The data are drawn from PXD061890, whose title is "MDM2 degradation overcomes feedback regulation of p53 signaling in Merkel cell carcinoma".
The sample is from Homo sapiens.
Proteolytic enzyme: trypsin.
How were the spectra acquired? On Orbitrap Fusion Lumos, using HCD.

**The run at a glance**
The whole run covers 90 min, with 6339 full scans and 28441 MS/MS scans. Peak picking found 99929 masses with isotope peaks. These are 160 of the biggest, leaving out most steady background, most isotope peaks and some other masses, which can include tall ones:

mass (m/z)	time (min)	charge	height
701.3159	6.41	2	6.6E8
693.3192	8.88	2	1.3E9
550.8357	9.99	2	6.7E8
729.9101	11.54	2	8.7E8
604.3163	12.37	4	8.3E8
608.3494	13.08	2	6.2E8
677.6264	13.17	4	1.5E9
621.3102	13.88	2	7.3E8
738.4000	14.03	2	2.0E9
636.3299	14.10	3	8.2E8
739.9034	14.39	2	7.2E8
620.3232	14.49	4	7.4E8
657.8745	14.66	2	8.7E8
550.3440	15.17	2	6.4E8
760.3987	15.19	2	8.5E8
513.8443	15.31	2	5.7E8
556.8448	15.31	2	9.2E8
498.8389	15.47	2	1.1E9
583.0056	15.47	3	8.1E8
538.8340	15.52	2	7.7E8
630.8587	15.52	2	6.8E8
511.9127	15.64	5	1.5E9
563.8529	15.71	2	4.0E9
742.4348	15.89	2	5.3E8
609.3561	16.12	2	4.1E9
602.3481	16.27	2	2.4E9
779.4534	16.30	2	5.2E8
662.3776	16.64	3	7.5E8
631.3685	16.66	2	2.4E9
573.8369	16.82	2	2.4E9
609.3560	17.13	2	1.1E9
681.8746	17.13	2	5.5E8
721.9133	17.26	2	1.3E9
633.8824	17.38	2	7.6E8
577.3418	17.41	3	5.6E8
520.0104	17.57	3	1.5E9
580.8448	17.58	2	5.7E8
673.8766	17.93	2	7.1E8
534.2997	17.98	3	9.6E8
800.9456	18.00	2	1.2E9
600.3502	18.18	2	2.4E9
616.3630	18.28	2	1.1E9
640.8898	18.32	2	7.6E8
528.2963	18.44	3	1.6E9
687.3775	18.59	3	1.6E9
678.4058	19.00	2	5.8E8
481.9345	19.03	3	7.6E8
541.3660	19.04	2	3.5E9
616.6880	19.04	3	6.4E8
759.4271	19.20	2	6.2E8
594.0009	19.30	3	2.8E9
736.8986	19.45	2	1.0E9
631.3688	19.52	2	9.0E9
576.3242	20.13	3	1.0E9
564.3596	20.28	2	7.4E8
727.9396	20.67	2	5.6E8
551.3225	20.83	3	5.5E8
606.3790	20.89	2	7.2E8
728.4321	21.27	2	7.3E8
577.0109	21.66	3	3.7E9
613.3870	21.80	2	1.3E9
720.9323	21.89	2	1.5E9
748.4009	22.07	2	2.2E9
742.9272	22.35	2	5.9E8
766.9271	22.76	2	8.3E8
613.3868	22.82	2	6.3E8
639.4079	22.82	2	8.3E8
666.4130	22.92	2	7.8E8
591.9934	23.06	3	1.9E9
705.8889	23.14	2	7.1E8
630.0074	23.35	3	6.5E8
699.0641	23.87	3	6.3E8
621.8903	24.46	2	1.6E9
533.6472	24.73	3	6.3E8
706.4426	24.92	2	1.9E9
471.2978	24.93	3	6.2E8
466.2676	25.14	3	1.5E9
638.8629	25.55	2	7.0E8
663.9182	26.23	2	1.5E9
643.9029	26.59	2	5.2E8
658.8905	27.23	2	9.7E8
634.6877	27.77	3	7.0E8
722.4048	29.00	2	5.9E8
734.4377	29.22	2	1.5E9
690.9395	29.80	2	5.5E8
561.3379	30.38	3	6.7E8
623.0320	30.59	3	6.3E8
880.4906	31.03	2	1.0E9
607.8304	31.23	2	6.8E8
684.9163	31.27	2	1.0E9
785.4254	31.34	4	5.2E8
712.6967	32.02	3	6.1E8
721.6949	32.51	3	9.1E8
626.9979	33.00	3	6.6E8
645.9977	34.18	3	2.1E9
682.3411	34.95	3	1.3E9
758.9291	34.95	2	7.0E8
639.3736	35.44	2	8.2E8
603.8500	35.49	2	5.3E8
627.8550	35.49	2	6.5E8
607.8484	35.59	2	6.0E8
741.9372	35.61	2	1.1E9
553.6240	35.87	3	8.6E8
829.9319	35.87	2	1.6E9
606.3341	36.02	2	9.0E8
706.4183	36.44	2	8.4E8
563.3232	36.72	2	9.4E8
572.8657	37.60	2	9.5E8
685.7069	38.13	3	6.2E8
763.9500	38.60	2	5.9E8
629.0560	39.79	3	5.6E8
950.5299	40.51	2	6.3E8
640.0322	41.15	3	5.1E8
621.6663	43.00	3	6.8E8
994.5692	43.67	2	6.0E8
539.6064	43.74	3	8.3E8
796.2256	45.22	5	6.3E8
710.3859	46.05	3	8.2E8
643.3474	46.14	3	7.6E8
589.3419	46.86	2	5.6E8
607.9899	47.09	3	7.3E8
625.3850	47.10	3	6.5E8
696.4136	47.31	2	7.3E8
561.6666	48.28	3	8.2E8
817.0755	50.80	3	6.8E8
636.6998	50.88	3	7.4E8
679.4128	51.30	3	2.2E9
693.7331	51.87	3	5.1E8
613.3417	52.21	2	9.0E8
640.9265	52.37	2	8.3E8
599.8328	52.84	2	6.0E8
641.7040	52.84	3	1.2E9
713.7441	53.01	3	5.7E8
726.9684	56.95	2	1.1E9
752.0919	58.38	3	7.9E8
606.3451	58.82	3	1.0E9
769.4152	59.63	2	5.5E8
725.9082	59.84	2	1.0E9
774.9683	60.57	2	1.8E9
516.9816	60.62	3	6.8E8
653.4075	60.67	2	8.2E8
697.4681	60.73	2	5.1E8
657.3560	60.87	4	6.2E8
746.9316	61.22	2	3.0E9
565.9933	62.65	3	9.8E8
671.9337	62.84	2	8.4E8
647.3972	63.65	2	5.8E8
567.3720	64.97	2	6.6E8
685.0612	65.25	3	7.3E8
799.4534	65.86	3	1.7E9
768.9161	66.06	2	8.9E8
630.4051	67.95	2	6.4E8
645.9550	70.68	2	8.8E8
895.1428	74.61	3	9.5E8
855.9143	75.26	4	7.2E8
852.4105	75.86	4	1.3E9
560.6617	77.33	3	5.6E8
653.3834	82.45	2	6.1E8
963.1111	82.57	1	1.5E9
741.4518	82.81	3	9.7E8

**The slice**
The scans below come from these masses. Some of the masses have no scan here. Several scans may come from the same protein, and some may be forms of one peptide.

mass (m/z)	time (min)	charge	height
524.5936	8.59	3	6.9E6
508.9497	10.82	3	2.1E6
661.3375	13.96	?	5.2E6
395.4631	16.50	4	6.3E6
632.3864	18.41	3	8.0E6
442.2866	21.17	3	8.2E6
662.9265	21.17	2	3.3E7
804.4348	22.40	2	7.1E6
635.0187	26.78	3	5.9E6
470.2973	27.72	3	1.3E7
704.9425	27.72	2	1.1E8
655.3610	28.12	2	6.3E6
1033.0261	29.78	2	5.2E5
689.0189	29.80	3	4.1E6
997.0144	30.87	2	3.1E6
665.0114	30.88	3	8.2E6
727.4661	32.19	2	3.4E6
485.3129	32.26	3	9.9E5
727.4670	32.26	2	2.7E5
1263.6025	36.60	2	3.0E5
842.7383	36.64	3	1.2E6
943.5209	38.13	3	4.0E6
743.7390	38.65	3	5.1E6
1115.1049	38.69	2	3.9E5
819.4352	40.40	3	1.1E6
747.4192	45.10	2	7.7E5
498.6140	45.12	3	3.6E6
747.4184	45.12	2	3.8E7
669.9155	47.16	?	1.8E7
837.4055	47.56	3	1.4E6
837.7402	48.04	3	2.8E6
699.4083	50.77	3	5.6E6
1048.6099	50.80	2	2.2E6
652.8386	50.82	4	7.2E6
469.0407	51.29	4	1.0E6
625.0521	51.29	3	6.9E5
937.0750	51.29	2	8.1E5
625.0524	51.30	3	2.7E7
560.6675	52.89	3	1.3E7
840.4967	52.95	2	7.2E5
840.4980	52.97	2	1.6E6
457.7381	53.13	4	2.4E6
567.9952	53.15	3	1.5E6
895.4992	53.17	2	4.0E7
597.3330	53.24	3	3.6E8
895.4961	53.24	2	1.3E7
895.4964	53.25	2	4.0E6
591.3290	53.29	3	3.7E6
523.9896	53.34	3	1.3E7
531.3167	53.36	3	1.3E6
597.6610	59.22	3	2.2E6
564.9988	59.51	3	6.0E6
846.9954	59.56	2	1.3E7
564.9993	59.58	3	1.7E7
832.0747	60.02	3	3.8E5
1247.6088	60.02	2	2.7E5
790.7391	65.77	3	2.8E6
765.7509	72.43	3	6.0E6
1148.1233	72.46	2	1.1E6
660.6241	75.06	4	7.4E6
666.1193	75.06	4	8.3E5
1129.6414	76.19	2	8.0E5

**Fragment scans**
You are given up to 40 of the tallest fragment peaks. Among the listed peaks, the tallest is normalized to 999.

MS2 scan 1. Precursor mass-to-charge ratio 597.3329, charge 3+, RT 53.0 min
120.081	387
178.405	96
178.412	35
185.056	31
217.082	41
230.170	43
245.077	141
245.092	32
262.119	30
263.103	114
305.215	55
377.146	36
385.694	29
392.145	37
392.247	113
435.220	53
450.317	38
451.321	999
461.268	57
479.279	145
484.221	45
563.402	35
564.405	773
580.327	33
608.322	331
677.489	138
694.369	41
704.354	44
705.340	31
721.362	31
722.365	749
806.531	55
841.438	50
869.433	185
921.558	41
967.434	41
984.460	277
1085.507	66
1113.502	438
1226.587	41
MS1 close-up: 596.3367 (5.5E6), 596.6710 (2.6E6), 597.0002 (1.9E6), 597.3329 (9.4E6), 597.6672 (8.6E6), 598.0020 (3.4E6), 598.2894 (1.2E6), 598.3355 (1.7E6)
Ranked matches:
1) (tmtpro)-SSENFDELLK(tmtpro)	99%
Protein: Cellular retinoic acid-binding protein 1 (CRABP1, P29762)
Peak labels: 451.32 [y1]; 564.41 [y2]; 722.37 [b4]; 1113.50 [b7]; 120.08 [imm F]; 608.32 [b3]; 984.46 [b6]; 869.43 [b5]; 479.28 [b2]; 245.08 [int(DE)]; 677.49 [y3]; 263.10 [int(FD)]; 392.25 [b1]; 1085.51 [a7]; 461.27 [b2-18]; 305.22 [tag ion]; 806.53 [y4]; 841.44 [a5]; 704.35 [b4-18]; 694.37 [a4]; 217.08 [int(SE)]; 1226.59 [b8]; 921.56 [y5]; 967.43 [b6-17]; 392.15 [int(FDE)]; 377.15 [int(NFD)]; 580.33 [a3]; 705.34 [b4-17]; 262.12 [int(NF)]

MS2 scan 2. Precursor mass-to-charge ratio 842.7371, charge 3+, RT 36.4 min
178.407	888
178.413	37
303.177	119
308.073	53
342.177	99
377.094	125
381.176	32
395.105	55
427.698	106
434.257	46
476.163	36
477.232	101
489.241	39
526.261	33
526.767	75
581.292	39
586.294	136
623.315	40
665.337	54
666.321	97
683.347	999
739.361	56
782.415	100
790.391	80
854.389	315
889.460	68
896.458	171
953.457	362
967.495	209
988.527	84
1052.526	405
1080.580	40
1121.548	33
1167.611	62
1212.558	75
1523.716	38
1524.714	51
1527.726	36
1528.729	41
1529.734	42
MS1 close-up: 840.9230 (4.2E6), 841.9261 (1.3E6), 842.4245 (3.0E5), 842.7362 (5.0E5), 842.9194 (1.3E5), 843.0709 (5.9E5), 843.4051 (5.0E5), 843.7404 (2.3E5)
Ranked matches:
1) (tmtpro)-EM(ox)SADVVC(cam)M(ox)SLANVPPGEQR	99%
Protein: Splicing factor 3B subunit 3 (SF3B3, Q15393)
Peak labels: 683.35 [y6]; 1052.53 [b7]; 953.46 [b6]; 854.39 [b5]; 967.50 [y9]; 896.46 [y8]; 586.29 [y5]; 377.09 [int(C(cam)M(ox)S-18)]; 303.18 [y2]; 782.42 [y7]; 342.18 [y6^2+]; 666.32 [y6-17]; 988.53 [b7-64]; 790.39 [b5-64]; 1212.56 [b8]; 889.46 [b6-64]; 1167.61 [y11]; 739.36 [b4]; 395.11 [int(C(cam)M(ox)S)]; 665.34 [y6-18]; 308.07 [int(C(cam)M(ox))]; 434.26 [b1]; 1080.58 [y10]; 489.24 [y4]; 581.29 [b2]; 381.18 [int(PPGE)]

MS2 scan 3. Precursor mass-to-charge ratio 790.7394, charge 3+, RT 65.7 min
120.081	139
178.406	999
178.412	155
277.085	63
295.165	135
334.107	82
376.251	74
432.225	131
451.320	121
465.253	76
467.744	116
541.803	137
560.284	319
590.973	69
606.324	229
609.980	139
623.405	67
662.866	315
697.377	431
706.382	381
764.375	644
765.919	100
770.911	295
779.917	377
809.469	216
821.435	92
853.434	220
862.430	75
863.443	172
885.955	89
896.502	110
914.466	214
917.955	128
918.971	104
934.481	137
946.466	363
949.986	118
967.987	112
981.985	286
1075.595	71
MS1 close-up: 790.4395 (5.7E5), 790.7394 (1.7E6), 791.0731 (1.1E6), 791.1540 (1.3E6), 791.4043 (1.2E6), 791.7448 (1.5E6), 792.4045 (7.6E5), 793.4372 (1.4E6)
Ranked matches:
1) (tmtpro)-DK(tmtpro)DDELSFM(ox)EGAIIY	99%
Protein: Abl interactor 1 (ABI1, Q8IZP0)
Peak labels: 697.38 [b7-18^2+]; 706.38 [b7^2+]; 779.92 [b8^2+]; 946.47 [b11^2+]; 662.87 [b6^2+]; 770.91 [b8-18^2+]; 981.99 [b12^2+]; 606.32 [b5^2+]; 853.43 [b9^2+]; 120.08 [imm F]; 541.80 [b4^2+]; 295.17 [y2]; 917.96 [b10^2+]; 334.11 [int(M(ox)EG)]; 277.09 [int(M(ox)E)]

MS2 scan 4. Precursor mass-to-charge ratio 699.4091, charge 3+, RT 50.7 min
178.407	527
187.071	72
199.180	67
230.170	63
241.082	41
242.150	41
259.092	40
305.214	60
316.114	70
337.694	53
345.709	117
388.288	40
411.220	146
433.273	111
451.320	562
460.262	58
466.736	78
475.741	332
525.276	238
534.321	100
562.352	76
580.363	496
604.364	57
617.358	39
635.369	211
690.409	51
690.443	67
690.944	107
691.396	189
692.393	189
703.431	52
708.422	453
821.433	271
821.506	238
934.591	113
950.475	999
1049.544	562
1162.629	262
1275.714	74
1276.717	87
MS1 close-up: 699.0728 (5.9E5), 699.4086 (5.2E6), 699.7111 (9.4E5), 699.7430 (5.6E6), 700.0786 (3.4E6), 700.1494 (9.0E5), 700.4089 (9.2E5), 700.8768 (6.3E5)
Ranked matches:
1) (tmtpro)-QTTGEEVLLIQEK(tmtpro)	99%
Protein: Microtubule-actin cross-linking factor 1, isoforms 1/2/3/4/5 (MACF1, Q9UPN3)
Peak labels: 950.48 [b6]; 451.32 [y1]; 1049.54 [b7]; 580.36 [y2]; 708.42 [y3]; 821.43 [b5]; 1162.63 [b8]; 821.51 [y4]; 635.37 [b3]; 692.39 [b4]; 691.40 [y3-17]; 345.71 [y3-18^2+]; 934.59 [y5]; 433.27 [b1]; 534.32 [b2]; 1276.72 [b9 13C]; 562.35 [y2-18]; 1275.71 [b9]; 187.07 [int(GE)]; 316.11 [int(GEE)]; 305.21 [tag ion]; 690.41 [y3-18]; 241.08 [int(EE-18)]; 242.15 [int(IQ)]; 259.09 [int(EE)]; 617.36 [b3-18]

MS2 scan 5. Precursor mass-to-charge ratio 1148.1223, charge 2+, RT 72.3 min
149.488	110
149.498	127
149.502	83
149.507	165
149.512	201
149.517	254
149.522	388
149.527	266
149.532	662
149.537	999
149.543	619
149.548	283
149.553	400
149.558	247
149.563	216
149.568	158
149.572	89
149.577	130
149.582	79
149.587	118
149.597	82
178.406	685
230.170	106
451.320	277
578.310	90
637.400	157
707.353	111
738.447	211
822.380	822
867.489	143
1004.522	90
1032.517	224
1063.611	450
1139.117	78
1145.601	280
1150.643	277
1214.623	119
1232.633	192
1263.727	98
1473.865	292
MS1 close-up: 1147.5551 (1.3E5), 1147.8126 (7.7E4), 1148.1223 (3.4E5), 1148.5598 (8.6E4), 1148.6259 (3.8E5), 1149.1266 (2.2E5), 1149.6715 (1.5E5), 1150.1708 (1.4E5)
Ranked matches:
1) (tmtpro)-GSEEDPLLSPVETWK(tmtpro)	99%
Protein: Rho GTPase-activating protein 5 (ARHGAP5, Q13017)
Peak labels: 822.38 [b5]; 1063.61 [y6]; 1473.87 [y10]; 1145.60 [b8]; 451.32 [y1]; 1150.64 [y7]; 1032.52 [b7]; 738.45 [y3]; 1232.63 [b9]; 637.40 [y2]; 867.49 [y4]; 1214.62 [b9-18]; 707.35 [b4]; 1263.73 [y8]; 1004.52 [a7]; 578.31 [b3]; 1139.12 [parent-18^2+]

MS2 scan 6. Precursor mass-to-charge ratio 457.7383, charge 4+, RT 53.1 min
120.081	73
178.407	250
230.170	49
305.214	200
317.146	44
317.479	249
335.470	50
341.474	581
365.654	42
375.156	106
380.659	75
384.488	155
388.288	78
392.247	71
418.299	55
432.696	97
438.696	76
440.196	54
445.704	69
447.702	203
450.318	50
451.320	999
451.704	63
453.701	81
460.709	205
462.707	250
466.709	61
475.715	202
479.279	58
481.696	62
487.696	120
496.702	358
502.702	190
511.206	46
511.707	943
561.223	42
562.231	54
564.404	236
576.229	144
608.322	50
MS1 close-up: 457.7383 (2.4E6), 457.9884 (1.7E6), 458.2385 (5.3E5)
Compared with scan 1, the neutral mass is about 37.95 Da heavier. The peaks in common include scan 1's b1, b2, b3, y1 and y2.
Ranked matches:
1) (tmtpro)-SSENFDELLK(tmtpro) with a calcium ion in place of two protons (+37.947 Da); the site is not settled	90%
Protein: Cellular retinoic acid-binding protein 1 (CRABP1, P29762)
Peak labels: 451.32 [y1]; 564.40 [y2]; 305.21 [tag ion]; 120.08 [imm F]; 392.25 [b1]; 479.28 [b2]; 608.32 [b3]

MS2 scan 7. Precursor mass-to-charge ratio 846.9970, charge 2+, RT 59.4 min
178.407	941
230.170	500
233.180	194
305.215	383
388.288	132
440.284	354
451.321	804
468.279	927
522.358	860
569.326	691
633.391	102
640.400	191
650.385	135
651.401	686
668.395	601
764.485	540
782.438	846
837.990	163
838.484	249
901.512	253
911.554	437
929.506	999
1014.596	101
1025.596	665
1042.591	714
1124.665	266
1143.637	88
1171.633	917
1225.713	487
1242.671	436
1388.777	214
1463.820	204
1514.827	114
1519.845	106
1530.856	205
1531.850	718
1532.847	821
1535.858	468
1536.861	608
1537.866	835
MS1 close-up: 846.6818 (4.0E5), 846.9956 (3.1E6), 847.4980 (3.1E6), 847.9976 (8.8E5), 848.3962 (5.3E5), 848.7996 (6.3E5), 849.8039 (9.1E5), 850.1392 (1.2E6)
Ranked matches:
1) (tmtpro)-YTVNFLEAK(tmtpro)	99%
Protein: Histone-arginine methyltransferase CARM1 (CARM1, Q86X55)
Peak labels: 929.51 [b5]; 468.28 [b1]; 1171.63 [b7]; 522.36 [y2]; 782.44 [b4]; 451.32 [y1]; 1042.59 [b6]; 569.33 [b2]; 651.40 [y3]; 1025.60 [y6]; 668.40 [b3]; 764.49 [y4]; 1225.71 [y8]; 911.55 [y5]; 1242.67 [b8]; 305.22 [tag ion]; 440.28 [a1]; 1124.67 [y7]; 901.51 [a5]; 838.48 [parent-17^2+]; 640.40 [a3]; 837.99 [parent-18^2+]; 650.39 [b3-18]; 633.39 [y3-18]; 1014.60 [a6]; 1143.64 [a7]

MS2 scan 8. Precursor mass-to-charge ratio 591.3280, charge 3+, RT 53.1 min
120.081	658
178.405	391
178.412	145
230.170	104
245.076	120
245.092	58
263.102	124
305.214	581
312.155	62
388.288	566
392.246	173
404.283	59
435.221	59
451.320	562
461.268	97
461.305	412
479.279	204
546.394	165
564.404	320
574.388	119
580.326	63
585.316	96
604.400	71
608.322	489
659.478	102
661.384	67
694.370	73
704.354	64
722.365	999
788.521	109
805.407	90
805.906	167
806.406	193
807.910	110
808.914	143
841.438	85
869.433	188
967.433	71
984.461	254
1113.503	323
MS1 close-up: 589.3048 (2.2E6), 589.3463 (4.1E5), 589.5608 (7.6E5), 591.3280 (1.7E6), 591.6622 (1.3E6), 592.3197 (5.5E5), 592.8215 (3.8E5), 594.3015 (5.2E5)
Ranked matches: none found

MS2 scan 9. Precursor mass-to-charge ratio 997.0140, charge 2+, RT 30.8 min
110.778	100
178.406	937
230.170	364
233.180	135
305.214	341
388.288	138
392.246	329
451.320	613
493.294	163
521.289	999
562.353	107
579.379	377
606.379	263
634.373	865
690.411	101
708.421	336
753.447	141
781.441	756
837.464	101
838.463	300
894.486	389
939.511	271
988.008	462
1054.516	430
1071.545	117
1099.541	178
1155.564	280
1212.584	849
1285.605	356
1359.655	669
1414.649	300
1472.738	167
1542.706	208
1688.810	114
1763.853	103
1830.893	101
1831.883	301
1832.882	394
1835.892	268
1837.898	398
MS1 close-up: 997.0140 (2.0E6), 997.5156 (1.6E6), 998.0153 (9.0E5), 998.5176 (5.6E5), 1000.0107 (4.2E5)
Ranked matches:
1) (tmtpro)-SEIFGTC(cam)GEEQK(tmtpro)	99%
Protein: Microtubule-actin cross-linking factor 1, isoforms 1/2/3/4/5 (MACF1, Q9UPN3)
Peak labels: 521.29 [b2]; 634.37 [b3]; 1212.58 [y8]; 781.44 [b4]; 1359.66 [y9]; 451.32 [y1]; 988.01 [parent-18^2+]; 1054.52 [y6]; 894.49 [y5]; 579.38 [y2]; 1285.61 [b9]; 305.21 [tag ion]; 708.42 [y3]; 392.25 [b1]; 1414.65 [b10]; 838.46 [b5]; 1155.56 [y7]; 939.51 [b6]; 606.38 [a3]; 1542.71 [b11]; 1099.54 [b7]; 1472.74 [y10]; 493.29 [a2]; 753.45 [a4]; 1071.55 [a7]; 562.35 [y2-17]; 690.41 [y3-18]; 837.46 [y4]

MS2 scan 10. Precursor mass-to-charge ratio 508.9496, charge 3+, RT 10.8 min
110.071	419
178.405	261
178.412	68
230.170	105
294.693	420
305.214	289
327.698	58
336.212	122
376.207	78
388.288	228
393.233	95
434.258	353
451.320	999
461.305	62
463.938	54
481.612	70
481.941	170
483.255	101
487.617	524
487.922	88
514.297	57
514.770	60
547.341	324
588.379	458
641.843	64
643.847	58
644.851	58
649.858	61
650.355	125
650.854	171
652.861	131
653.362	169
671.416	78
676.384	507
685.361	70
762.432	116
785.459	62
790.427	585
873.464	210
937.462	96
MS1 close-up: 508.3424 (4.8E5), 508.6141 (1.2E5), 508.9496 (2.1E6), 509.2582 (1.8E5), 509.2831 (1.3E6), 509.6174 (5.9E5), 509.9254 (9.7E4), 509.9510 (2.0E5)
Ranked matches:
1) (tmtpro)-ELENM(ox)HK(tmtpro)	99%
Protein: Microtubule-actin cross-linking factor 1, isoforms 1/2/3/4/5 (MACF1, Q9UPN3)
Peak labels: 451.32 [y1]; 790.43 [b4]; 487.62 [parent-64^3+]; 676.38 [b3]; 588.38 [y2]; 294.69 [y2^2+]; 110.07 [imm H]; 434.26 [b1]; 547.34 [b2]; 305.21 [tag ion]; 873.46 [b5-64]; 762.43 [a4]; 937.46 [b5]; 671.42 [y3-64]; 785.46 [y4-64]

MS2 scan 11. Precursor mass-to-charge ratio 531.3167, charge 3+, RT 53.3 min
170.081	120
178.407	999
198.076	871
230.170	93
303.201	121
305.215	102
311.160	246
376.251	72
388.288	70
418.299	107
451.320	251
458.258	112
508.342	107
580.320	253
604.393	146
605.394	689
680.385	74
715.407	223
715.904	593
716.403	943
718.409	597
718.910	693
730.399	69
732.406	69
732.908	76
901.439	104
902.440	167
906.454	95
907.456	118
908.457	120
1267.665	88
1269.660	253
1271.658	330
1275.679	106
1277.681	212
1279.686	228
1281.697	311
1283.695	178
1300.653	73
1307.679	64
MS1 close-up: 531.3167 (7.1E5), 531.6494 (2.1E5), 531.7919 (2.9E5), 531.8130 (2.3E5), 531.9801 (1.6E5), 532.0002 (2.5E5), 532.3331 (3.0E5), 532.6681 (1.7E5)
Ranked matches: unknown

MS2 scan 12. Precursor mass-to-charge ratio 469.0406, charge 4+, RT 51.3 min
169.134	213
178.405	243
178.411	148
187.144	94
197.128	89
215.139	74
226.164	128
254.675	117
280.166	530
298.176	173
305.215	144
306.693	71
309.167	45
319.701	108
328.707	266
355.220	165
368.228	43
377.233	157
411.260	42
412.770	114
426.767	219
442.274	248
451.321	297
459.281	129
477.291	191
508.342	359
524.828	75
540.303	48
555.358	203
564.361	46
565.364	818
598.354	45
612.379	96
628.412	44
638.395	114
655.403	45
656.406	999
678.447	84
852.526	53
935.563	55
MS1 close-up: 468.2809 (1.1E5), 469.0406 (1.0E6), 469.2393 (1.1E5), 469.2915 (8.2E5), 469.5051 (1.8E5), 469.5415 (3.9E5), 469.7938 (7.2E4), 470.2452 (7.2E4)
Ranked matches:
1) (tmtpro)-HLTPVTLELGGK(tmtpro)	99%
Protein: Aldehyde dehydrogenase family 3 member A2 (ALDH3A2, P51648) (or a close relative)
Peak labels: 656.41 [b3]; 565.36 [y3]; 280.17 [int(TPV-18)]; 508.34 [y2]; 451.32 [y1]; 328.71 [b3^2+]; 442.27 [b1]; 426.77 [b5^2+]; 169.13 [int(PV-28)]; 555.36 [b2]; 477.29 [b6^2+]; 298.18 [int(TPV)]; 377.23 [b4^2+]; 305.22 [tag ion]; 226.16 [y1^2+]; 254.68 [y2^2+]; 638.40 [b3-18]; 319.70 [b3-18^2+]; 187.14 [int(LT-28)]; 197.13 [int(PV)]; 678.45 [y4]; 524.83 [b7-18^2+]; 215.14 [int(LT)]; 935.56 [b6-18]; 852.53 [b5]; 540.30 [int(PVTLE)]; 598.35 [b8^2+]; 628.41 [a3]; 368.23 [b4-18^2+]; 411.26 [int(LTPV)]

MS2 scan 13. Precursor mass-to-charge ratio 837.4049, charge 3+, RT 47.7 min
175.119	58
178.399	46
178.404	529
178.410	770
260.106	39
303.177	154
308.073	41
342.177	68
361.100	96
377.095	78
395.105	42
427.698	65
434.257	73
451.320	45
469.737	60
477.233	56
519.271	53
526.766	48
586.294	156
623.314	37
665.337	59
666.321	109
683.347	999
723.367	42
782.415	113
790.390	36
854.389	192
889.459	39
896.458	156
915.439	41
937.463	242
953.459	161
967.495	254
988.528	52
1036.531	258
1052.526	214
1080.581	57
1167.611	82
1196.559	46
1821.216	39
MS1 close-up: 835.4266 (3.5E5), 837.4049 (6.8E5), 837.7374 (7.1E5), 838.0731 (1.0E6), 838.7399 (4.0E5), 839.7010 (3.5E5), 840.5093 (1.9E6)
Compared with scan 2, the neutral mass is about 16.00 Da lighter. Shared peaks include scan 2's y5, y6, y6^2+, y7, y8, y9, y10 and y11.
Ranked matches:
1) (tmtpro)-EM(ox)SADVVC(cam)MSLANVPPGEQR	99%
Protein: Splicing factor 3B subunit 3 (SF3B3, Q15393)
Peak labels: 683.35 [y6]; 967.50 [y9]; 1052.53 [b7]; 854.39 [b5]; 953.46 [b6]; 896.46 [y8]; 586.29 [y5]; 303.18 [y2]; 782.42 [y7]; 666.32 [y6-17]; 1167.61 [y11]; 434.26 [b1]; 342.18 [y6^2+]; 665.34 [y6-18]; 175.12 [y1]; 1080.58 [y10]; 988.53 [b7-64]; 889.46 [b6-64]; 260.11 [int(VC(cam))]; 790.39 [b5-64]

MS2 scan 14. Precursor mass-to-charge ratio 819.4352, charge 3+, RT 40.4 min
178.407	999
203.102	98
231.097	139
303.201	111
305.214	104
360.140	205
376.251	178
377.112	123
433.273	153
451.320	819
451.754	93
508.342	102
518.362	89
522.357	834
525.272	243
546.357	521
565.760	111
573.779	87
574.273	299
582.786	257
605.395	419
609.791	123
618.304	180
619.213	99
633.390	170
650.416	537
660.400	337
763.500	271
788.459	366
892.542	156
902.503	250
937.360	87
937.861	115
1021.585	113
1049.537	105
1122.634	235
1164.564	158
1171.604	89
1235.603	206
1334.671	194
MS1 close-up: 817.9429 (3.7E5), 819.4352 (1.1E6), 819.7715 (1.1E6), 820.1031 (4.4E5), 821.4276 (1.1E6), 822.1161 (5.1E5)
Ranked matches:
1) (tmtpro)-AGINQNM(ox)DAVTEELQAK(tmtpro)	99%
Protein: Microtubule-actin cross-linking factor 1, isoforms 1/2/3/4/5 (MACF1, Q9UPN3)
Peak labels: 522.36 [y2]; 451.32 [y1]; 650.42 [y3]; 546.36 [b3]; 788.46 [b5]; 660.40 [b4]; 763.50 [y4]; 902.50 [b6]; 1122.63 [y7]; 1235.60 [b9]; 360.14 [int(TEE)]; 1334.67 [b10]; 376.25 [b1]; 633.39 [y3-17]; 1164.56 [b8]; 892.54 [y5]; 433.27 [b2]; 231.10 [int(TE)]; 377.11 [int(NM(ox)D)]; 1021.59 [y6]; 1049.54 [b7]; 305.21 [tag ion]; 203.10 [int(TE-28)]; 1171.60 [b9-64]; 518.36 [a3]

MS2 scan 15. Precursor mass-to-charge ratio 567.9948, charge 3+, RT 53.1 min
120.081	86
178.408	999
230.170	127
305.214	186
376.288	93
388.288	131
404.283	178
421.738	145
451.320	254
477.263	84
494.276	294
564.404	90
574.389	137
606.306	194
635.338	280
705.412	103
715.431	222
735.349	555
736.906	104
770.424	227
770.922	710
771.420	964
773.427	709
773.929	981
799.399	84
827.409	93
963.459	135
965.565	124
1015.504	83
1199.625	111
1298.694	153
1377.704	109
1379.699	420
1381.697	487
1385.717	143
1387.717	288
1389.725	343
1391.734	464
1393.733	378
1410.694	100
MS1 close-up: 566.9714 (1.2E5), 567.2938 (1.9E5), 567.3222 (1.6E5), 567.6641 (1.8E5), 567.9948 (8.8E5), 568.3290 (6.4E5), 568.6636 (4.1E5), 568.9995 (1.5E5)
Ranked matches:
1) (tmtpro)-VVAIYDYTK(tmtpro), carrying a sodium ion in place of a proton (+21.982 Da) at an undetermined site	40%
Protein: Abl interactor 1 (ABI1, Q8IZP0) (or a close relative), if the peptide is right
Peak labels: 451.32 [y1]; 715.43 [y3]; 305.21 [tag ion]; 404.28 [b1]; 1298.69 [y8]; 574.39 [b3]; 1199.63 [y7]; 376.29 [a1]; 1015.50 [y5]

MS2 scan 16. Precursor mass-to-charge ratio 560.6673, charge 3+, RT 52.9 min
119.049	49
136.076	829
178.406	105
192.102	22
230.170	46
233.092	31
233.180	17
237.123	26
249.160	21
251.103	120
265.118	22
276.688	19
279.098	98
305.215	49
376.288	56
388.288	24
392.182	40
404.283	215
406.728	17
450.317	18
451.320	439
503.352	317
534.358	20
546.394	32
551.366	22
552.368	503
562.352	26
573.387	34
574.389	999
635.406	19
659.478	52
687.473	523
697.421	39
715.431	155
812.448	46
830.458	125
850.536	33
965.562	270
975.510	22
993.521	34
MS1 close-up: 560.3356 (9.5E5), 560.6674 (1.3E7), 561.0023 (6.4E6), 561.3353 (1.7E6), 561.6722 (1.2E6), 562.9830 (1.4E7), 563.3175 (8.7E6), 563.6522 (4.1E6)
Ranked matches:
1) (tmtpro)-VVAIYDYTK(tmtpro)	99%
Protein: Abl interactor 1 (ABI1, Q8IZP0) (or a close relative)
Peak labels: 574.39 [b3]; 136.08 [imm Y]; 687.47 [b4]; 552.37 [y2]; 451.32 [y1]; 503.35 [b2]; 965.56 [b6]; 404.28 [b1]; 715.43 [y3]; 830.46 [y4]; 251.10 [int(YD-28)]; 279.10 [int(YD)]; 376.29 [a1]; 659.48 [a4]; 305.22 [tag ion]; 812.45 [y4-18]; 392.18 [int(IYD)]; 697.42 [y3-18]; 993.52 [y5]; 850.54 [b5]; 546.39 [a3]; 237.12 [int(YT-28)]; 265.12 [int(YT)]; 975.51 [y5-18]; 534.36 [y2-18]; 276.69 [y2^2+]; 406.73 [y4-18^2+]

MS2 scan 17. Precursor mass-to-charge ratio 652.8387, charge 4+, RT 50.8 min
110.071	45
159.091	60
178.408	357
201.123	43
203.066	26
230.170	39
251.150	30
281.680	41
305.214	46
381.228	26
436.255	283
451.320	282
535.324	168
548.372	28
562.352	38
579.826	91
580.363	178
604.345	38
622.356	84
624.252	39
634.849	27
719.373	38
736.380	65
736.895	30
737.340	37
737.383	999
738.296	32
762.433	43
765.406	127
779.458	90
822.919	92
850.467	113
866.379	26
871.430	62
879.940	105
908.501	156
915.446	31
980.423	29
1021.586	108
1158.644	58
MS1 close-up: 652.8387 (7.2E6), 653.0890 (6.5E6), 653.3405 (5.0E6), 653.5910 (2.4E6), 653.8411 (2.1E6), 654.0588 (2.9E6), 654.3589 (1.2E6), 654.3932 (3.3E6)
Ranked matches: unassigned

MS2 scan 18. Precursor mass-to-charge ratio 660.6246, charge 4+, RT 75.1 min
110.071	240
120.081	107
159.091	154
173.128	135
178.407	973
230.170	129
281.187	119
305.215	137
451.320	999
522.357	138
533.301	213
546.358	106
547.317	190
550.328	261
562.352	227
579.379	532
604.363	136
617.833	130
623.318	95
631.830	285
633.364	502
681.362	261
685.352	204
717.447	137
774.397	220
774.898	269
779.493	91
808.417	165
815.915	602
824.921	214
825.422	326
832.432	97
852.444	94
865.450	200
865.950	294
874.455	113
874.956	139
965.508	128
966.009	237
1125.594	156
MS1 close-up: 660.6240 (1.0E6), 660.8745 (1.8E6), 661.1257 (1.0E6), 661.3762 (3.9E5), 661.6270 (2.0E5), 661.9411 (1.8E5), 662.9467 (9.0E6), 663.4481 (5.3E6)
Ranked matches:
1) (tmtpro)-AEVIMNYHVGETVLSLQK(tmtpro)	99%
Protein: Splicing factor 3B subunit 3 (SF3B3, Q15393)
Peak labels: 451.32 [y1]; 815.92 [b12-18^2+]; 579.38 [y2]; 825.42 [b12^2+ 13C]; 865.95 [b13-18^2+ 13C]; 631.83 [b8^2+]; 774.90 [b11^2+ 13C]; 681.36 [b9^2+]; 110.07 [imm H]; 966.01 [b15-17^2+]; 562.35 [y2-17]; 774.40 [b11^2+]; 824.92 [b12^2+]; 865.45 [b13-18^2+]; 1125.59 [b7]; 874.96 [b13^2+ 13C]; 717.45 [b4]; 305.22 [tag ion]; 604.36 [b3]; 965.51 [b15-18^2+]; 874.46 [b13^2+]; 623.32 [b8-17^2+]; 779.49 [y4]

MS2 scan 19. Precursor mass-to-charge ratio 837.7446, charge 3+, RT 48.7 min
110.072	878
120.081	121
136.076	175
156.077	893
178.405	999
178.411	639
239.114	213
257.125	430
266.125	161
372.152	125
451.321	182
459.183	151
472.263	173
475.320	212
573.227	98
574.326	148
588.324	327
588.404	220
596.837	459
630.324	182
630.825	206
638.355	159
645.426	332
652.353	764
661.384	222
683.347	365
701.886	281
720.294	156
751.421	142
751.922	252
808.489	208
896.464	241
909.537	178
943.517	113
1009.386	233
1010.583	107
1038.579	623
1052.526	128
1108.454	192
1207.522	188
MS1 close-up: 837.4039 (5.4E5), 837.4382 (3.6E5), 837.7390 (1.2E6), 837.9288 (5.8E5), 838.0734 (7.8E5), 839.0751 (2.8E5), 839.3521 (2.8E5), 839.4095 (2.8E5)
Ranked matches:
1) (tmtpro)-EM(ox)SADVVC(cam)MSLANVPPGEQR with an M+1 precursor	45%
2) (tmtpro)-MDSEDVYDDVETIPM(ox)K(tmtpro)	20%
Protein: Splicing factor 3B subunit 3 (SF3B3, Q15393), if the peptide is right
Peak labels under the best match: 683.35 [y6]; 896.46 [y8]; 1052.53 [b7]

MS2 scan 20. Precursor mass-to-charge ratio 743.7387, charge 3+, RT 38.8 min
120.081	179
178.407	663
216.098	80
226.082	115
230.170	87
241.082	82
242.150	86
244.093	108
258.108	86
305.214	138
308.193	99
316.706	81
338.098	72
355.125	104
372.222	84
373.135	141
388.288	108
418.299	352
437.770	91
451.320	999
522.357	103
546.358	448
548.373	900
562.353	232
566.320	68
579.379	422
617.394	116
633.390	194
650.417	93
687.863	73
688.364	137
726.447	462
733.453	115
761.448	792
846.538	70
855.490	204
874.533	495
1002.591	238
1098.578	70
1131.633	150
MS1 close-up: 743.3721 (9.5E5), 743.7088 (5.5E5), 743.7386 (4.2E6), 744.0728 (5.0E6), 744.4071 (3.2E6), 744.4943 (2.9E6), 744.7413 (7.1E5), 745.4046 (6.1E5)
Ranked matches:
1) (tmtpro)-LQSQLQENEEFQK(tmtpro)	99%
Protein: Microtubule-actin cross-linking factor 1, isoforms 1/2/3/4/5 (MACF1, Q9UPN3)
Peak labels: 451.32 [y1]; 761.45 [b4]; 874.53 [b5]; 726.45 [y3]; 546.36 [b2]; 579.38 [y2]; 418.30 [b1]; 1002.59 [b6]; 562.35 [y2-17]; 855.49 [y4]; 633.39 [b3]; 120.08 [imm F]; 1131.63 [b7]; 373.14 [int(ENE)]; 305.21 [tag ion]; 226.08 [int(EN-18)]; 733.45 [a4]; 244.09 [int(EN)]; 355.13 [int(ENE-18)]; 258.11 [int(QE)]; 242.15 [int(QL)]; 216.10 [int(QS)]; 1098.58 [y6]; 846.54 [a5]

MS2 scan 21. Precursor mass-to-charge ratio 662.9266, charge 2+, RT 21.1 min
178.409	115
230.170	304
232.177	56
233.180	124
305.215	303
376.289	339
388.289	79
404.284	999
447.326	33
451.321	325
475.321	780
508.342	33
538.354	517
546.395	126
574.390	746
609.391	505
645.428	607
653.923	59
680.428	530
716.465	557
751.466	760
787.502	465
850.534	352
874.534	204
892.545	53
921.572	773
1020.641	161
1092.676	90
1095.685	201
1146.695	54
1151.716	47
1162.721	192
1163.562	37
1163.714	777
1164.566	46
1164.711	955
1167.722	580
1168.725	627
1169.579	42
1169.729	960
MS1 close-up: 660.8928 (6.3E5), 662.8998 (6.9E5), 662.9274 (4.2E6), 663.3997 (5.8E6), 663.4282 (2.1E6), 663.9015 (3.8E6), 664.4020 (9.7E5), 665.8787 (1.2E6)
Ranked matches:
1) (tmtpro)-VAVAAASK(tmtpro)	99%
Protein: Cellular retinoic acid-binding protein 1 (CRABP1, P29762)
Peak labels: 404.28 [b1]; 475.32 [b2]; 921.57 [y7]; 751.47 [y5]; 574.39 [b3]; 645.43 [b4]; 716.47 [b5]; 680.43 [y4]; 538.35 [y2]; 609.39 [y3]; 787.50 [b6]; 850.53 [y6]; 376.29 [a1]; 451.32 [y1]; 305.22 [tag ion]; 874.53 [b7]; 546.40 [a3]; 653.92 [parent-18^2+]; 447.33 [a2]

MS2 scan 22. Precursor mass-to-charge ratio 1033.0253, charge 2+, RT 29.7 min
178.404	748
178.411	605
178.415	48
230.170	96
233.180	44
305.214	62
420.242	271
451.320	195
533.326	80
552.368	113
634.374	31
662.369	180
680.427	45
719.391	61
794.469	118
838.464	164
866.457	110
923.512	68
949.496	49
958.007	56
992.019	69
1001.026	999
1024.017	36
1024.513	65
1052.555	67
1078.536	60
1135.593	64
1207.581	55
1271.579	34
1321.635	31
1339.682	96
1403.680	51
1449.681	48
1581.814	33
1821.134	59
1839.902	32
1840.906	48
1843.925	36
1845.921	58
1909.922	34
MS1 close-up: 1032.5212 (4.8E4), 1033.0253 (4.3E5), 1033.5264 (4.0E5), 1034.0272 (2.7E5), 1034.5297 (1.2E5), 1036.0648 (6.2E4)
Ranked matches:
1) (tmtpro)-DIEGFM(ox)EENQTK(tmtpro)	99%
Protein: Microtubule-actin cross-linking factor 1, isoforms 1/2/3/4/5 (MACF1, Q9UPN3)
Peak labels: 1001.03 [parent-64^2+]; 420.24 [b1]; 451.32 [y1]; 662.37 [b3]; 838.46 [a5]; 794.47 [y4]; 552.37 [y2]; 866.46 [b5]; 1339.68 [y9-64]; 533.33 [b2]; 923.51 [y5]; 1052.56 [y6]; 1024.51 [parent-17^2+]; 1135.59 [y7-64]; 305.21 [tag ion]; 719.39 [b4]; 1078.54 [b7-64]; 1207.58 [b8-64]; 1403.68 [y9]; 949.50 [b6-64]; 1449.68 [b10-64]; 680.43 [y3]; 1024.02 [parent-18^2+]; 1271.58 [b8]; 1581.81 [y11-64]; 634.37 [a3]

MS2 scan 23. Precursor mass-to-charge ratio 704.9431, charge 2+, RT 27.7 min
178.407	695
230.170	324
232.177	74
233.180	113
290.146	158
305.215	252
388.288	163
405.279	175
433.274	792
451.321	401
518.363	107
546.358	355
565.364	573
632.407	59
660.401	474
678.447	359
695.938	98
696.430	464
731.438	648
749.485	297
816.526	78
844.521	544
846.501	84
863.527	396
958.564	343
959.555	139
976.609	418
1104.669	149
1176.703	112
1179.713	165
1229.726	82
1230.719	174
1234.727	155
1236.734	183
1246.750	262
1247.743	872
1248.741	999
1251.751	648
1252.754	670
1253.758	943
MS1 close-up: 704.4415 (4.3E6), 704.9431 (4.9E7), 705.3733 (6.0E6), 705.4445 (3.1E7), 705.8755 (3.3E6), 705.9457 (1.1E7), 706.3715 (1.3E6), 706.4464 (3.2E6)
Ranked matches:
1) (tmtpro)-QLNALNK(tmtpro)	99%
Protein: Microtubule-actin cross-linking factor 1, isoforms 1/2/3/4/5 (MACF1, Q9UPN3) (or a close relative)
Peak labels: 433.27 [b1]; 731.44 [b4]; 565.36 [y2]; 844.52 [b5]; 660.40 [b3]; 696.43 [parent-17^2+]; 976.61 [y6]; 451.32 [y1]; 863.53 [y5]; 678.45 [y3]; 546.36 [b2]; 958.56 [b6]; 749.49 [y4]; 305.22 [tag ion]; 405.28 [a1]; 518.36 [a2]; 695.94 [parent-18^2+]; 846.50 [y5-17]; 816.53 [a5]; 632.41 [a3]

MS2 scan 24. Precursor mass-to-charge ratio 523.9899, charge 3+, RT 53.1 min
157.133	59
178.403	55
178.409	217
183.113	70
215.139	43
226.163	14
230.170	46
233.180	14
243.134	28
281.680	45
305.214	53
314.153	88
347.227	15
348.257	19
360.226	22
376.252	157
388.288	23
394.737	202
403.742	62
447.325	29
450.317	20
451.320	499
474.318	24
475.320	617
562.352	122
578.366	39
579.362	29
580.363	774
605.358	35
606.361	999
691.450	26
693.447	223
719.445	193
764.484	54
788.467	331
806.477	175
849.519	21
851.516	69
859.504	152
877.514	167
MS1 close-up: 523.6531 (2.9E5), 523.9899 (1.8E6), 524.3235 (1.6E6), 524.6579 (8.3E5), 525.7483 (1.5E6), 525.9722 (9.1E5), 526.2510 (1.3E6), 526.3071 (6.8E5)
Ranked matches:
1) (tmtpro)-AVMISAIEK(tmtpro)	99%
Protein: Splicing factor 3B subunit 3 (SF3B3, Q15393)
Peak labels: 606.36 [b3]; 580.36 [y2]; 475.32 [b2]; 451.32 [y1]; 788.47 [b5-18]; 693.45 [y3]; 719.45 [b4]; 806.48 [b5]; 877.51 [b6]; 376.25 [b1]; 859.50 [b6-18]; 562.35 [y2-18]; 851.52 [y5]; 764.48 [y4]; 305.21 [tag ion]; 281.68 [y2-18^2+]; 215.14 [int(IE-28)]; 578.37 [a3]; 447.33 [a2]; 243.13 [int(IE)]; 691.45 [a4]; 849.52 [a6]; 348.26 [a1]; 347.23 [y3^2+]; 226.16 [y1^2+]

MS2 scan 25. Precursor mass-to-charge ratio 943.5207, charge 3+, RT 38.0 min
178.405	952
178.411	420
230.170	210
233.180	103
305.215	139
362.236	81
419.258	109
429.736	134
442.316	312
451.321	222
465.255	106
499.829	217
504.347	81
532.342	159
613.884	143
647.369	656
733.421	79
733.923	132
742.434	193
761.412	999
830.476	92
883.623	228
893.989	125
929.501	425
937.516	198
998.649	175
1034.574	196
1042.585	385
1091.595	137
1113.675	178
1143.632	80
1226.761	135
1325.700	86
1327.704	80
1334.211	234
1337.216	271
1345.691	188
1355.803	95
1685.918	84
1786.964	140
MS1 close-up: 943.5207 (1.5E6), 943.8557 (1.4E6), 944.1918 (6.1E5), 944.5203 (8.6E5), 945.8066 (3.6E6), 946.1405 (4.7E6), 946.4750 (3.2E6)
Ranked matches:
1) (tmtpro)-GGIDNPAITSDQELDDK(tmtpro)K(tmtpro)	99%
Protein: Rho GTPase-activating protein 5 (ARHGAP5, Q13017)
Peak labels: 761.41 [b5]; 647.37 [b4]; 929.50 [b7]; 1042.59 [b8]; 442.32 [y2^2+]; 883.62 [y2]; 451.32 [y1]; 499.83 [y3^2+]; 937.52 [parent-18^3+]; 1034.57 [y13^2+]; 742.43 [y7^2+]; 1345.69 [b11]; 1113.68 [y4]; 998.65 [y3]; 532.34 [b3]; 613.88 [y5^2+]; 1786.96 [y10]; 305.22 [tag ion]; 1091.60 [y14^2+]; 1226.76 [y5]; 733.92 [y7-17^2+]; 893.99 [y10^2+]; 419.26 [b2]; 1355.80 [y6]; 1685.92 [y9]; 362.24 [b1]; 504.35 [a3]; 1143.63 [b9]; 733.42 [a5]

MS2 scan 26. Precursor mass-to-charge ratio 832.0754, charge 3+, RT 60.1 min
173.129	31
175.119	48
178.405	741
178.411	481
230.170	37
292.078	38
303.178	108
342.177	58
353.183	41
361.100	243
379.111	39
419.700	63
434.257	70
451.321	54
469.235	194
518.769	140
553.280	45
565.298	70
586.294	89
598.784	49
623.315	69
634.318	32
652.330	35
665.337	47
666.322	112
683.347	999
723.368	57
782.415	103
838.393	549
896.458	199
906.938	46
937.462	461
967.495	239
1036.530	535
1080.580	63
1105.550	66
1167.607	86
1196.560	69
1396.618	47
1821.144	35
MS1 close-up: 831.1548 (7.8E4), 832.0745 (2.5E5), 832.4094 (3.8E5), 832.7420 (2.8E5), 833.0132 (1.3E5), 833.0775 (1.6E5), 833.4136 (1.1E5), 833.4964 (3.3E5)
Compared with scan 13, the neutral mass is about 15.99 Da lighter. Shared peaks include scan 13's y5, y6, y6^2+, y7, y8, y9, y10 and y11. Moved by the same mass: scan 13's b5 to 838.39, b6 to 937.46, b7 to 1036.53.
Ranked matches:
1) (tmtpro)-EMSADVVC(cam)MSLANVPPGEQR	99%
Protein: Splicing factor 3B subunit 3 (SF3B3, Q15393)
Peak labels: 683.35 [y6]; 838.39 [b5]; 1036.53 [b7]; 937.46 [b6]; 361.10 [int(C(cam)MS-18)]; 967.50 [y9]; 896.46 [y8]; 666.32 [y6-17]; 303.18 [y2]; 782.42 [y7]; 586.29 [y5]; 1167.61 [y11]; 565.30 [b2]; 434.26 [b1]; 1196.56 [b8]; 1080.58 [y10]; 342.18 [y6^2+]; 723.37 [b4]; 175.12 [y1]; 665.34 [y6-18]; 1396.62 [b10-18]; 379.11 [int(C(cam)MS)]; 292.08 [int(C(cam)M)]; 652.33 [b3]; 634.32 [b3-18]

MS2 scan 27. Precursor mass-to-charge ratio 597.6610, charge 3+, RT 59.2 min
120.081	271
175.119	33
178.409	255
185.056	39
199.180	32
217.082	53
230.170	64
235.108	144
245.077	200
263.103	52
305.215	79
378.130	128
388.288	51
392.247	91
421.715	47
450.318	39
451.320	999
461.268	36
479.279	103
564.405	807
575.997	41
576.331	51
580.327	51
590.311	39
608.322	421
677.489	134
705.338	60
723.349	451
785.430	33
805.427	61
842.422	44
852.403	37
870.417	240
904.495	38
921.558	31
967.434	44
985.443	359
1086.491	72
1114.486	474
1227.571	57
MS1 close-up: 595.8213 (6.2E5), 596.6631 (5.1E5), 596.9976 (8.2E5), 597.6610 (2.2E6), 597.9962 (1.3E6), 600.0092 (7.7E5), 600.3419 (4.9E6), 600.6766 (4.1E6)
Compared with scan 1, this peptide measures about 0.98 Da heavier. Shared peaks include scan 1's b1, b2, b3, y1, y2, y3 and y5. Moved by the same mass: that scan's b4 to 723.35, b5 to 870.42, b6 to 985.44, b7 to 1114.49, b8 to 1227.57.
Ranked matches:
1) (tmtpro)-SSEN(deam)FDELLK(tmtpro)	99%
Protein: Cellular retinoic acid-binding protein 1 (CRABP1, P29762)
Peak labels: 451.32 [y1]; 564.41 [y2]; 1114.49 [b7]; 723.35 [b4]; 608.32 [b3]; 985.44 [b6]; 120.08 [imm F]; 870.42 [b5]; 245.08 [int(EN(deam))]; 235.11 [int(N(deam)F-28)]; 677.49 [y3]; 378.13 [int(N(deam)FD)]; 479.28 [b2]; 392.25 [b1]; 305.22 [tag ion]; 1086.49 [a7]; 705.34 [b4-18]; 1227.57 [b8]; 217.08 [int(SE)]; 263.10 [int(N(deam)F)]; 580.33 [a3]; 967.43 [b6-18]; 842.42 [a5]; 590.31 [b3-18]; 852.40 [b5-18]; 461.27 [b2-18]; 921.56 [y5]

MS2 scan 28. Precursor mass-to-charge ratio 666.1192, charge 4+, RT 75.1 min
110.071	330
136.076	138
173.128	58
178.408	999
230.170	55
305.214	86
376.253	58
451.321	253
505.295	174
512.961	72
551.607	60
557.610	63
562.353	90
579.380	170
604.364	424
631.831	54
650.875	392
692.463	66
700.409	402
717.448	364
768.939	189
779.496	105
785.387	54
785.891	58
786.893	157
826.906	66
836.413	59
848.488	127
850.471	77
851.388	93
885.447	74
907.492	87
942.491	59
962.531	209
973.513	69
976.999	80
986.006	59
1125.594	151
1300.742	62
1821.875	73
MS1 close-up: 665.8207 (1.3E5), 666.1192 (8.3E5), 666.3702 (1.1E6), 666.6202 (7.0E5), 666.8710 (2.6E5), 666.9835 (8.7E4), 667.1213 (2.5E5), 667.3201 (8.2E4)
Compared with scan 18, the neutral mass is about 21.98 Da heavier. The peaks in common include that scan's b3, b4, b7, b8^2+, y1, y2 and y4. Shifted by that mass, divided by the ion's charge: that scan's b11^2+ to 785.39, b13^2+ to 885.45.
Ranked matches:
1) (tmtpro)-AEVIMNYHVGETVLSLQK(tmtpro) with a sodium ion in place of a proton (+21.982 Da); the site is not settled	90%
Protein: Splicing factor 3B subunit 3 (SF3B3, Q15393)
Peak labels: 604.36 [b3]; 700.41 [y10^2+]; 650.88 [y9^2+]; 717.45 [b4]; 110.07 [imm H]; 451.32 [y1]; 962.53 [b6]; 768.94 [y11^2+]; 505.30 [b2]; 579.38 [y2]; 1125.59 [b7]; 136.08 [imm Y]; 848.49 [b5]; 779.50 [y4]; 562.35 [y2-17]; 907.49 [y13^2+]; 305.21 [tag ion]; 977.00 [b15-17^2+]; 850.47 [y12^2+]; 885.45 [b13^2+]; 512.96 [y11^3+]; 692.46 [y3]; 826.91 [b12-18^2+]; 1300.74 [y9]; 376.25 [b1]; 785.89 [b11^2+ 13C]; 631.83 [b8^2+]; 785.39 [b11^2+]

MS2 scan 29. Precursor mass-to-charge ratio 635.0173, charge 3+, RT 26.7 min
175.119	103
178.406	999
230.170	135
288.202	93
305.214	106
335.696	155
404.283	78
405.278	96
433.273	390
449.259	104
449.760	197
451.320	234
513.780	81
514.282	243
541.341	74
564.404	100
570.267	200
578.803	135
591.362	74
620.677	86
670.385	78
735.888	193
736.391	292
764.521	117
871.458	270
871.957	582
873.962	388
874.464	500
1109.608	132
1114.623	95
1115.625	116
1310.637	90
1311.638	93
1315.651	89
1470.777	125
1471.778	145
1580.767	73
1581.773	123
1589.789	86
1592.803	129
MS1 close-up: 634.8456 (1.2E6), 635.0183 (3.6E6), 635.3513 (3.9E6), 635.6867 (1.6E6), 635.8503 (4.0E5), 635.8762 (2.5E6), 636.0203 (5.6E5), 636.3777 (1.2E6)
Ranked matches:
1) (tmtpro)-QPGNETADTVLK(tmtpro) and a sodium ion in place of a proton (+21.982 Da), position not fixed by the fragments	40%
Protein: Prefoldin subunit 3 (VBP1, P61758), if the peptide is right
Peak labels: 433.27 [b1]; 736.39 [y11^2+ 13C]; 451.32 [y1]; 735.89 [y11^2+]; 1471.78 [y11 13C]; 1470.78 [y11]; 764.52 [y4]; 305.21 [tag ion]; 564.40 [y2]; 405.28 [a1]

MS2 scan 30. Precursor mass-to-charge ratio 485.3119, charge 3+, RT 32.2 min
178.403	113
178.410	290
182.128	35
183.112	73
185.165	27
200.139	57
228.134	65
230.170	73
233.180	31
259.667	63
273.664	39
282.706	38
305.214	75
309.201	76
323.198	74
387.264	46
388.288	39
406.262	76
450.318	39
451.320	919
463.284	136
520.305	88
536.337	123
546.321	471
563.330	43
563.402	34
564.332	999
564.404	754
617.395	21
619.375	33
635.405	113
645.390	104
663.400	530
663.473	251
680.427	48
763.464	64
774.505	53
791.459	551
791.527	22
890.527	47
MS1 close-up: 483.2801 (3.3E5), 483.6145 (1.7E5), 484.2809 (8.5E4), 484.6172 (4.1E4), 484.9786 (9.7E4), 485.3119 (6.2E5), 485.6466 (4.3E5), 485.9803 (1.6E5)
Ranked matches:
1) (tmtpro)-TGTVQVLK(tmtpro)	99%
Protein: Microtubule-actin cross-linking factor 1, isoforms 1/2/3/4/5 (MACF1, Q9UPN3)
Peak labels: 564.33 [b3]; 451.32 [y1]; 564.40 [y2]; 791.46 [b5]; 663.40 [b4]; 546.32 [b3-18]; 663.47 [y3]; 463.28 [b2]; 536.34 [a3]; 635.41 [a4]; 645.39 [b4-18]; 406.26 [b1]; 305.21 [tag ion]; 228.13 [int(VQ)]; 763.46 [a5]; 200.14 [int(VQ-28)]; 774.51 [y4-17]; 890.53 [b6]; 282.71 [y2^2+]; 791.53 [y4]

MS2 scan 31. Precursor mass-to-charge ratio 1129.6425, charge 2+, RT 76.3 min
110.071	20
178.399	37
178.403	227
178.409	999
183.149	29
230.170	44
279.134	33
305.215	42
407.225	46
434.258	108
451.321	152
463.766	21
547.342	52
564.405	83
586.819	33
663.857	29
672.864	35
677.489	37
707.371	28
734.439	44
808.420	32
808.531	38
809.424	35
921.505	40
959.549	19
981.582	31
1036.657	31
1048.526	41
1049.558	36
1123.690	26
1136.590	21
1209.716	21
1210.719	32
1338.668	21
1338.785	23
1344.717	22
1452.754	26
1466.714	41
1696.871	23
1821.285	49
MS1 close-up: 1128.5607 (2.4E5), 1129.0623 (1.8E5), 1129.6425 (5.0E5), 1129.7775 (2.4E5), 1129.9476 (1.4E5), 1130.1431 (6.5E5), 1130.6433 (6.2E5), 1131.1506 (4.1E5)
Ranked matches:
1) (tmtpro)-EIC(cam)TIQSSGGIMLLK(tmtpro)	99%
Protein: Exosome complex component RRP45 (EXOSC9, Q06265)
Peak labels: 451.32 [y1]; 434.26 [b1]; 564.41 [y2]; 547.34 [b2]; 305.22 [tag ion]; 921.51 [b5]; 808.53 [y4]; 677.49 [y3]; 1049.56 [b6]; 808.42 [b4]; 1210.72 [y9 13C]; 707.37 [b3]; 1209.72 [y9]; 1136.59 [b7]

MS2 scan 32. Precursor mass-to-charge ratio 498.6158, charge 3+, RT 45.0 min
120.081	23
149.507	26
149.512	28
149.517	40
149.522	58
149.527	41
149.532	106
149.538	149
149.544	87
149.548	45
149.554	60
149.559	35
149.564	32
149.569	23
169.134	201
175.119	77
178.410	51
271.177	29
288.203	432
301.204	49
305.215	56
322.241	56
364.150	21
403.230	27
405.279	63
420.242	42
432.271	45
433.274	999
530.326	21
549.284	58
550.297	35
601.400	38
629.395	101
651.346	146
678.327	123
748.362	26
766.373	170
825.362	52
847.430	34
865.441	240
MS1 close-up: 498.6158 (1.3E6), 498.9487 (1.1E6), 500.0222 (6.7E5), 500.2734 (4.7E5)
Ranked matches:
1) (tmtpro)-QPVVDTFDIR	99%
Protein: Histone-arginine methyltransferase CARM1 (CARM1, Q86X55)
Peak labels: 433.27 [b1]; 288.20 [y2]; 865.44 [y7]; 766.37 [y6]; 651.35 [y5]; 629.40 [b3]; 175.12 [y1]; 405.28 [a1]; 305.22 [tag ion]; 601.40 [a3]; 550.30 [y4]; 847.43 [y7-18]; 271.18 [y2-17]; 403.23 [y3]; 748.36 [y6-18]; 120.08 [imm F]; 364.15 [int(DTF)]; 530.33 [b2]

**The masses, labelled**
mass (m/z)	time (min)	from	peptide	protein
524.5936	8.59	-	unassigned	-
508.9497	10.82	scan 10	(tmtpro)-ELENM(ox)HK(tmtpro)	MACF1
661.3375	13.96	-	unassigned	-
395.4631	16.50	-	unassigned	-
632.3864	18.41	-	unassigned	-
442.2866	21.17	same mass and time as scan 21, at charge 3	(tmtpro)-VAVAAASK(tmtpro)	CRABP1
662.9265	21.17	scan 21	(tmtpro)-VAVAAASK(tmtpro)	CRABP1
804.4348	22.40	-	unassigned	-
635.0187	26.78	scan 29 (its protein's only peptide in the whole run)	(tmtpro)-QPGNETADTVLK(tmtpro) with a sodium ion in place of a proton (+21.982 Da) (unlocalised) (only a guess)	VBP1, if the peptide is right (rests on one peptide)
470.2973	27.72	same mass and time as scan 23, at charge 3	(tmtpro)-QLNALNK(tmtpro)	MACF1 (or a close relative)
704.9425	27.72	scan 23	(tmtpro)-QLNALNK(tmtpro)	MACF1 (or a close relative)
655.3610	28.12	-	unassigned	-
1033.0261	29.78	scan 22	(tmtpro)-DIEGFM(ox)EENQTK(tmtpro)	MACF1
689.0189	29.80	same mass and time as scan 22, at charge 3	(tmtpro)-DIEGFM(ox)EENQTK(tmtpro)	MACF1
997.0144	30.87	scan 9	(tmtpro)-SEIFGTC(cam)GEEQK(tmtpro)	MACF1
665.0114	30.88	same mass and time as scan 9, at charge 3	(tmtpro)-SEIFGTC(cam)GEEQK(tmtpro)	MACF1
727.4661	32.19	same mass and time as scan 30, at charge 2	(tmtpro)-TGTVQVLK(tmtpro)	MACF1
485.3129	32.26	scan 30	(tmtpro)-TGTVQVLK(tmtpro)	MACF1
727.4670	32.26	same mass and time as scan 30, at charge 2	(tmtpro)-TGTVQVLK(tmtpro)	MACF1
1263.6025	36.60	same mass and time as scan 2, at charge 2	(tmtpro)-EM(ox)SADVVC(cam)M(ox)SLANVPPGEQR	SF3B3
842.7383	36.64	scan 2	(tmtpro)-EM(ox)SADVVC(cam)M(ox)SLANVPPGEQR	SF3B3
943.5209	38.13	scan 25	(tmtpro)-GGIDNPAITSDQELDDK(tmtpro)K(tmtpro)	ARHGAP5
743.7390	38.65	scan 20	(tmtpro)-LQSQLQENEEFQK(tmtpro)	MACF1
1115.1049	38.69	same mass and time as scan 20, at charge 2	(tmtpro)-LQSQLQENEEFQK(tmtpro)	MACF1
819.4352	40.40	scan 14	(tmtpro)-AGINQNM(ox)DAVTEELQAK(tmtpro)	MACF1
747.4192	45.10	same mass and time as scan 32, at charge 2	(tmtpro)-QPVVDTFDIR	CARM1
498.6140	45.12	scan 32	(tmtpro)-QPVVDTFDIR	CARM1
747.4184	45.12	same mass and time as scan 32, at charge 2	(tmtpro)-QPVVDTFDIR	CARM1
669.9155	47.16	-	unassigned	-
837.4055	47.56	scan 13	(tmtpro)-EM(ox)SADVVC(cam)MSLANVPPGEQR	SF3B3
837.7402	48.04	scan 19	(tmtpro)-EM(ox)SADVVC(cam)MSLANVPPGEQR with an M+1 precursor (only a guess)	SF3B3, if the peptide is right
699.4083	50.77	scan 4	(tmtpro)-QTTGEEVLLIQEK(tmtpro)	MACF1
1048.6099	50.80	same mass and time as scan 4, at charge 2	(tmtpro)-QTTGEEVLLIQEK(tmtpro)	MACF1
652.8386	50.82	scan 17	unassigned	-
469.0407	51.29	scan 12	(tmtpro)-HLTPVTLELGGK(tmtpro)	ALDH3A2 (or a close relative)
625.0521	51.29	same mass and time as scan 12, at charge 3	(tmtpro)-HLTPVTLELGGK(tmtpro)	ALDH3A2 (or a close relative)
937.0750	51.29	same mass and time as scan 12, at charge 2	(tmtpro)-HLTPVTLELGGK(tmtpro)	ALDH3A2 (or a close relative)
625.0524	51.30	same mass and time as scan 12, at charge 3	(tmtpro)-HLTPVTLELGGK(tmtpro)	ALDH3A2 (or a close relative)
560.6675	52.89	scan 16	(tmtpro)-VVAIYDYTK(tmtpro)	ABI1 (or a close relative)
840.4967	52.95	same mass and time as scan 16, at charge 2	(tmtpro)-VVAIYDYTK(tmtpro)	ABI1 (or a close relative)
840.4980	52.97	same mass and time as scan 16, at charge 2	(tmtpro)-VVAIYDYTK(tmtpro)	ABI1 (or a close relative)
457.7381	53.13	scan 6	(tmtpro)-SSENFDELLK(tmtpro), carrying a calcium ion in place of two protons (+37.947 Da) at an undetermined site	CRABP1
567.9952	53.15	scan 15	(tmtpro)-VVAIYDYTK(tmtpro), carrying a sodium ion in place of a proton (+21.982 Da) at an undetermined site (only a guess)	ABI1 (or a close relative), if the peptide is right
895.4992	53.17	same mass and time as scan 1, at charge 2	(tmtpro)-SSENFDELLK(tmtpro)	CRABP1
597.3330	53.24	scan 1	(tmtpro)-SSENFDELLK(tmtpro)	CRABP1
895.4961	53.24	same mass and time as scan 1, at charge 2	(tmtpro)-SSENFDELLK(tmtpro)	CRABP1
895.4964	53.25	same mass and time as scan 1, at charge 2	(tmtpro)-SSENFDELLK(tmtpro)	CRABP1
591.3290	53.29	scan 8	unassigned	-
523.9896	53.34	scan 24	(tmtpro)-AVMISAIEK(tmtpro)	SF3B3
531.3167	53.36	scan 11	unassigned	-
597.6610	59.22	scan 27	(tmtpro)-SSEN(deam)FDELLK(tmtpro)	CRABP1
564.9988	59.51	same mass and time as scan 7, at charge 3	(tmtpro)-YTVNFLEAK(tmtpro)	CARM1
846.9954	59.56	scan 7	(tmtpro)-YTVNFLEAK(tmtpro)	CARM1
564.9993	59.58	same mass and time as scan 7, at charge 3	(tmtpro)-YTVNFLEAK(tmtpro)	CARM1
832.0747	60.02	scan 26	(tmtpro)-EMSADVVC(cam)MSLANVPPGEQR	SF3B3
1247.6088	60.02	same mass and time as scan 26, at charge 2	(tmtpro)-EMSADVVC(cam)MSLANVPPGEQR	SF3B3
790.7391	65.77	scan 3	(tmtpro)-DK(tmtpro)DDELSFM(ox)EGAIIY	ABI1
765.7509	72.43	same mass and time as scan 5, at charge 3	(tmtpro)-GSEEDPLLSPVETWK(tmtpro)	ARHGAP5
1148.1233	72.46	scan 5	(tmtpro)-GSEEDPLLSPVETWK(tmtpro)	ARHGAP5
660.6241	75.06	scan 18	(tmtpro)-AEVIMNYHVGETVLSLQK(tmtpro)	SF3B3
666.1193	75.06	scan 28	(tmtpro)-AEVIMNYHVGETVLSLQK(tmtpro) plus a sodium ion in place of a proton (+21.982 Da), site not determined	SF3B3
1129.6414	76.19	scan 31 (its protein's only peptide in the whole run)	(tmtpro)-EIC(cam)TIQSSGGIMLLK(tmtpro)	EXOSC9 (rests on one peptide)

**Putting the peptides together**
- Scans 1, 6, 21 and 27: 2 peptides of Cellular retinoic acid-binding protein 1 (CRABP1, P29762). These scans cover residues 12-21 and 32-39 of its 137 residues.
- Scans 2, 13, 18, 24, 26 and 28: 3 peptides of Splicing factor 3B subunit 3 (SF3B3, Q15393). These scans cover residues 129-137, 582-601 and 1089-1106 of its 1217 residues. Scan 19 may belong here too.
- Scans 3 and 16: 2 peptides of Abl interactor 1 (ABI1, Q8IZP0). These scans cover residues 451-474 of its 508 residues. 1 of the peptides could also come from a close relative. Scan 15 may belong here too.
- Scans 4, 9, 10, 14, 20, 22, 23 and 30: 8 peptides of Microtubule-actin cross-linking factor 1, isoforms 1/2/3/4/5 (MACF1, Q9UPN3). These scans cover residues 1510-1516, 3679-3690, 3904-3910, 4834-4846, 4990-5006, 5523-5535, 5736-5747 and 6715-6722 of its 7388 residues. 1 of the peptides could also come from a close relative.
- Scans 5 and 25: 2 peptides of Rho GTPase-activating protein 5 (ARHGAP5, Q13017). These scans cover residues 1194-1226 of its 1502 residues.
- Scans 7 and 32: 2 peptides of Histone-arginine methyltransferase CARM1 (CARM1, Q86X55). These scans cover residues 337-346 and 355-363 of its 608 residues.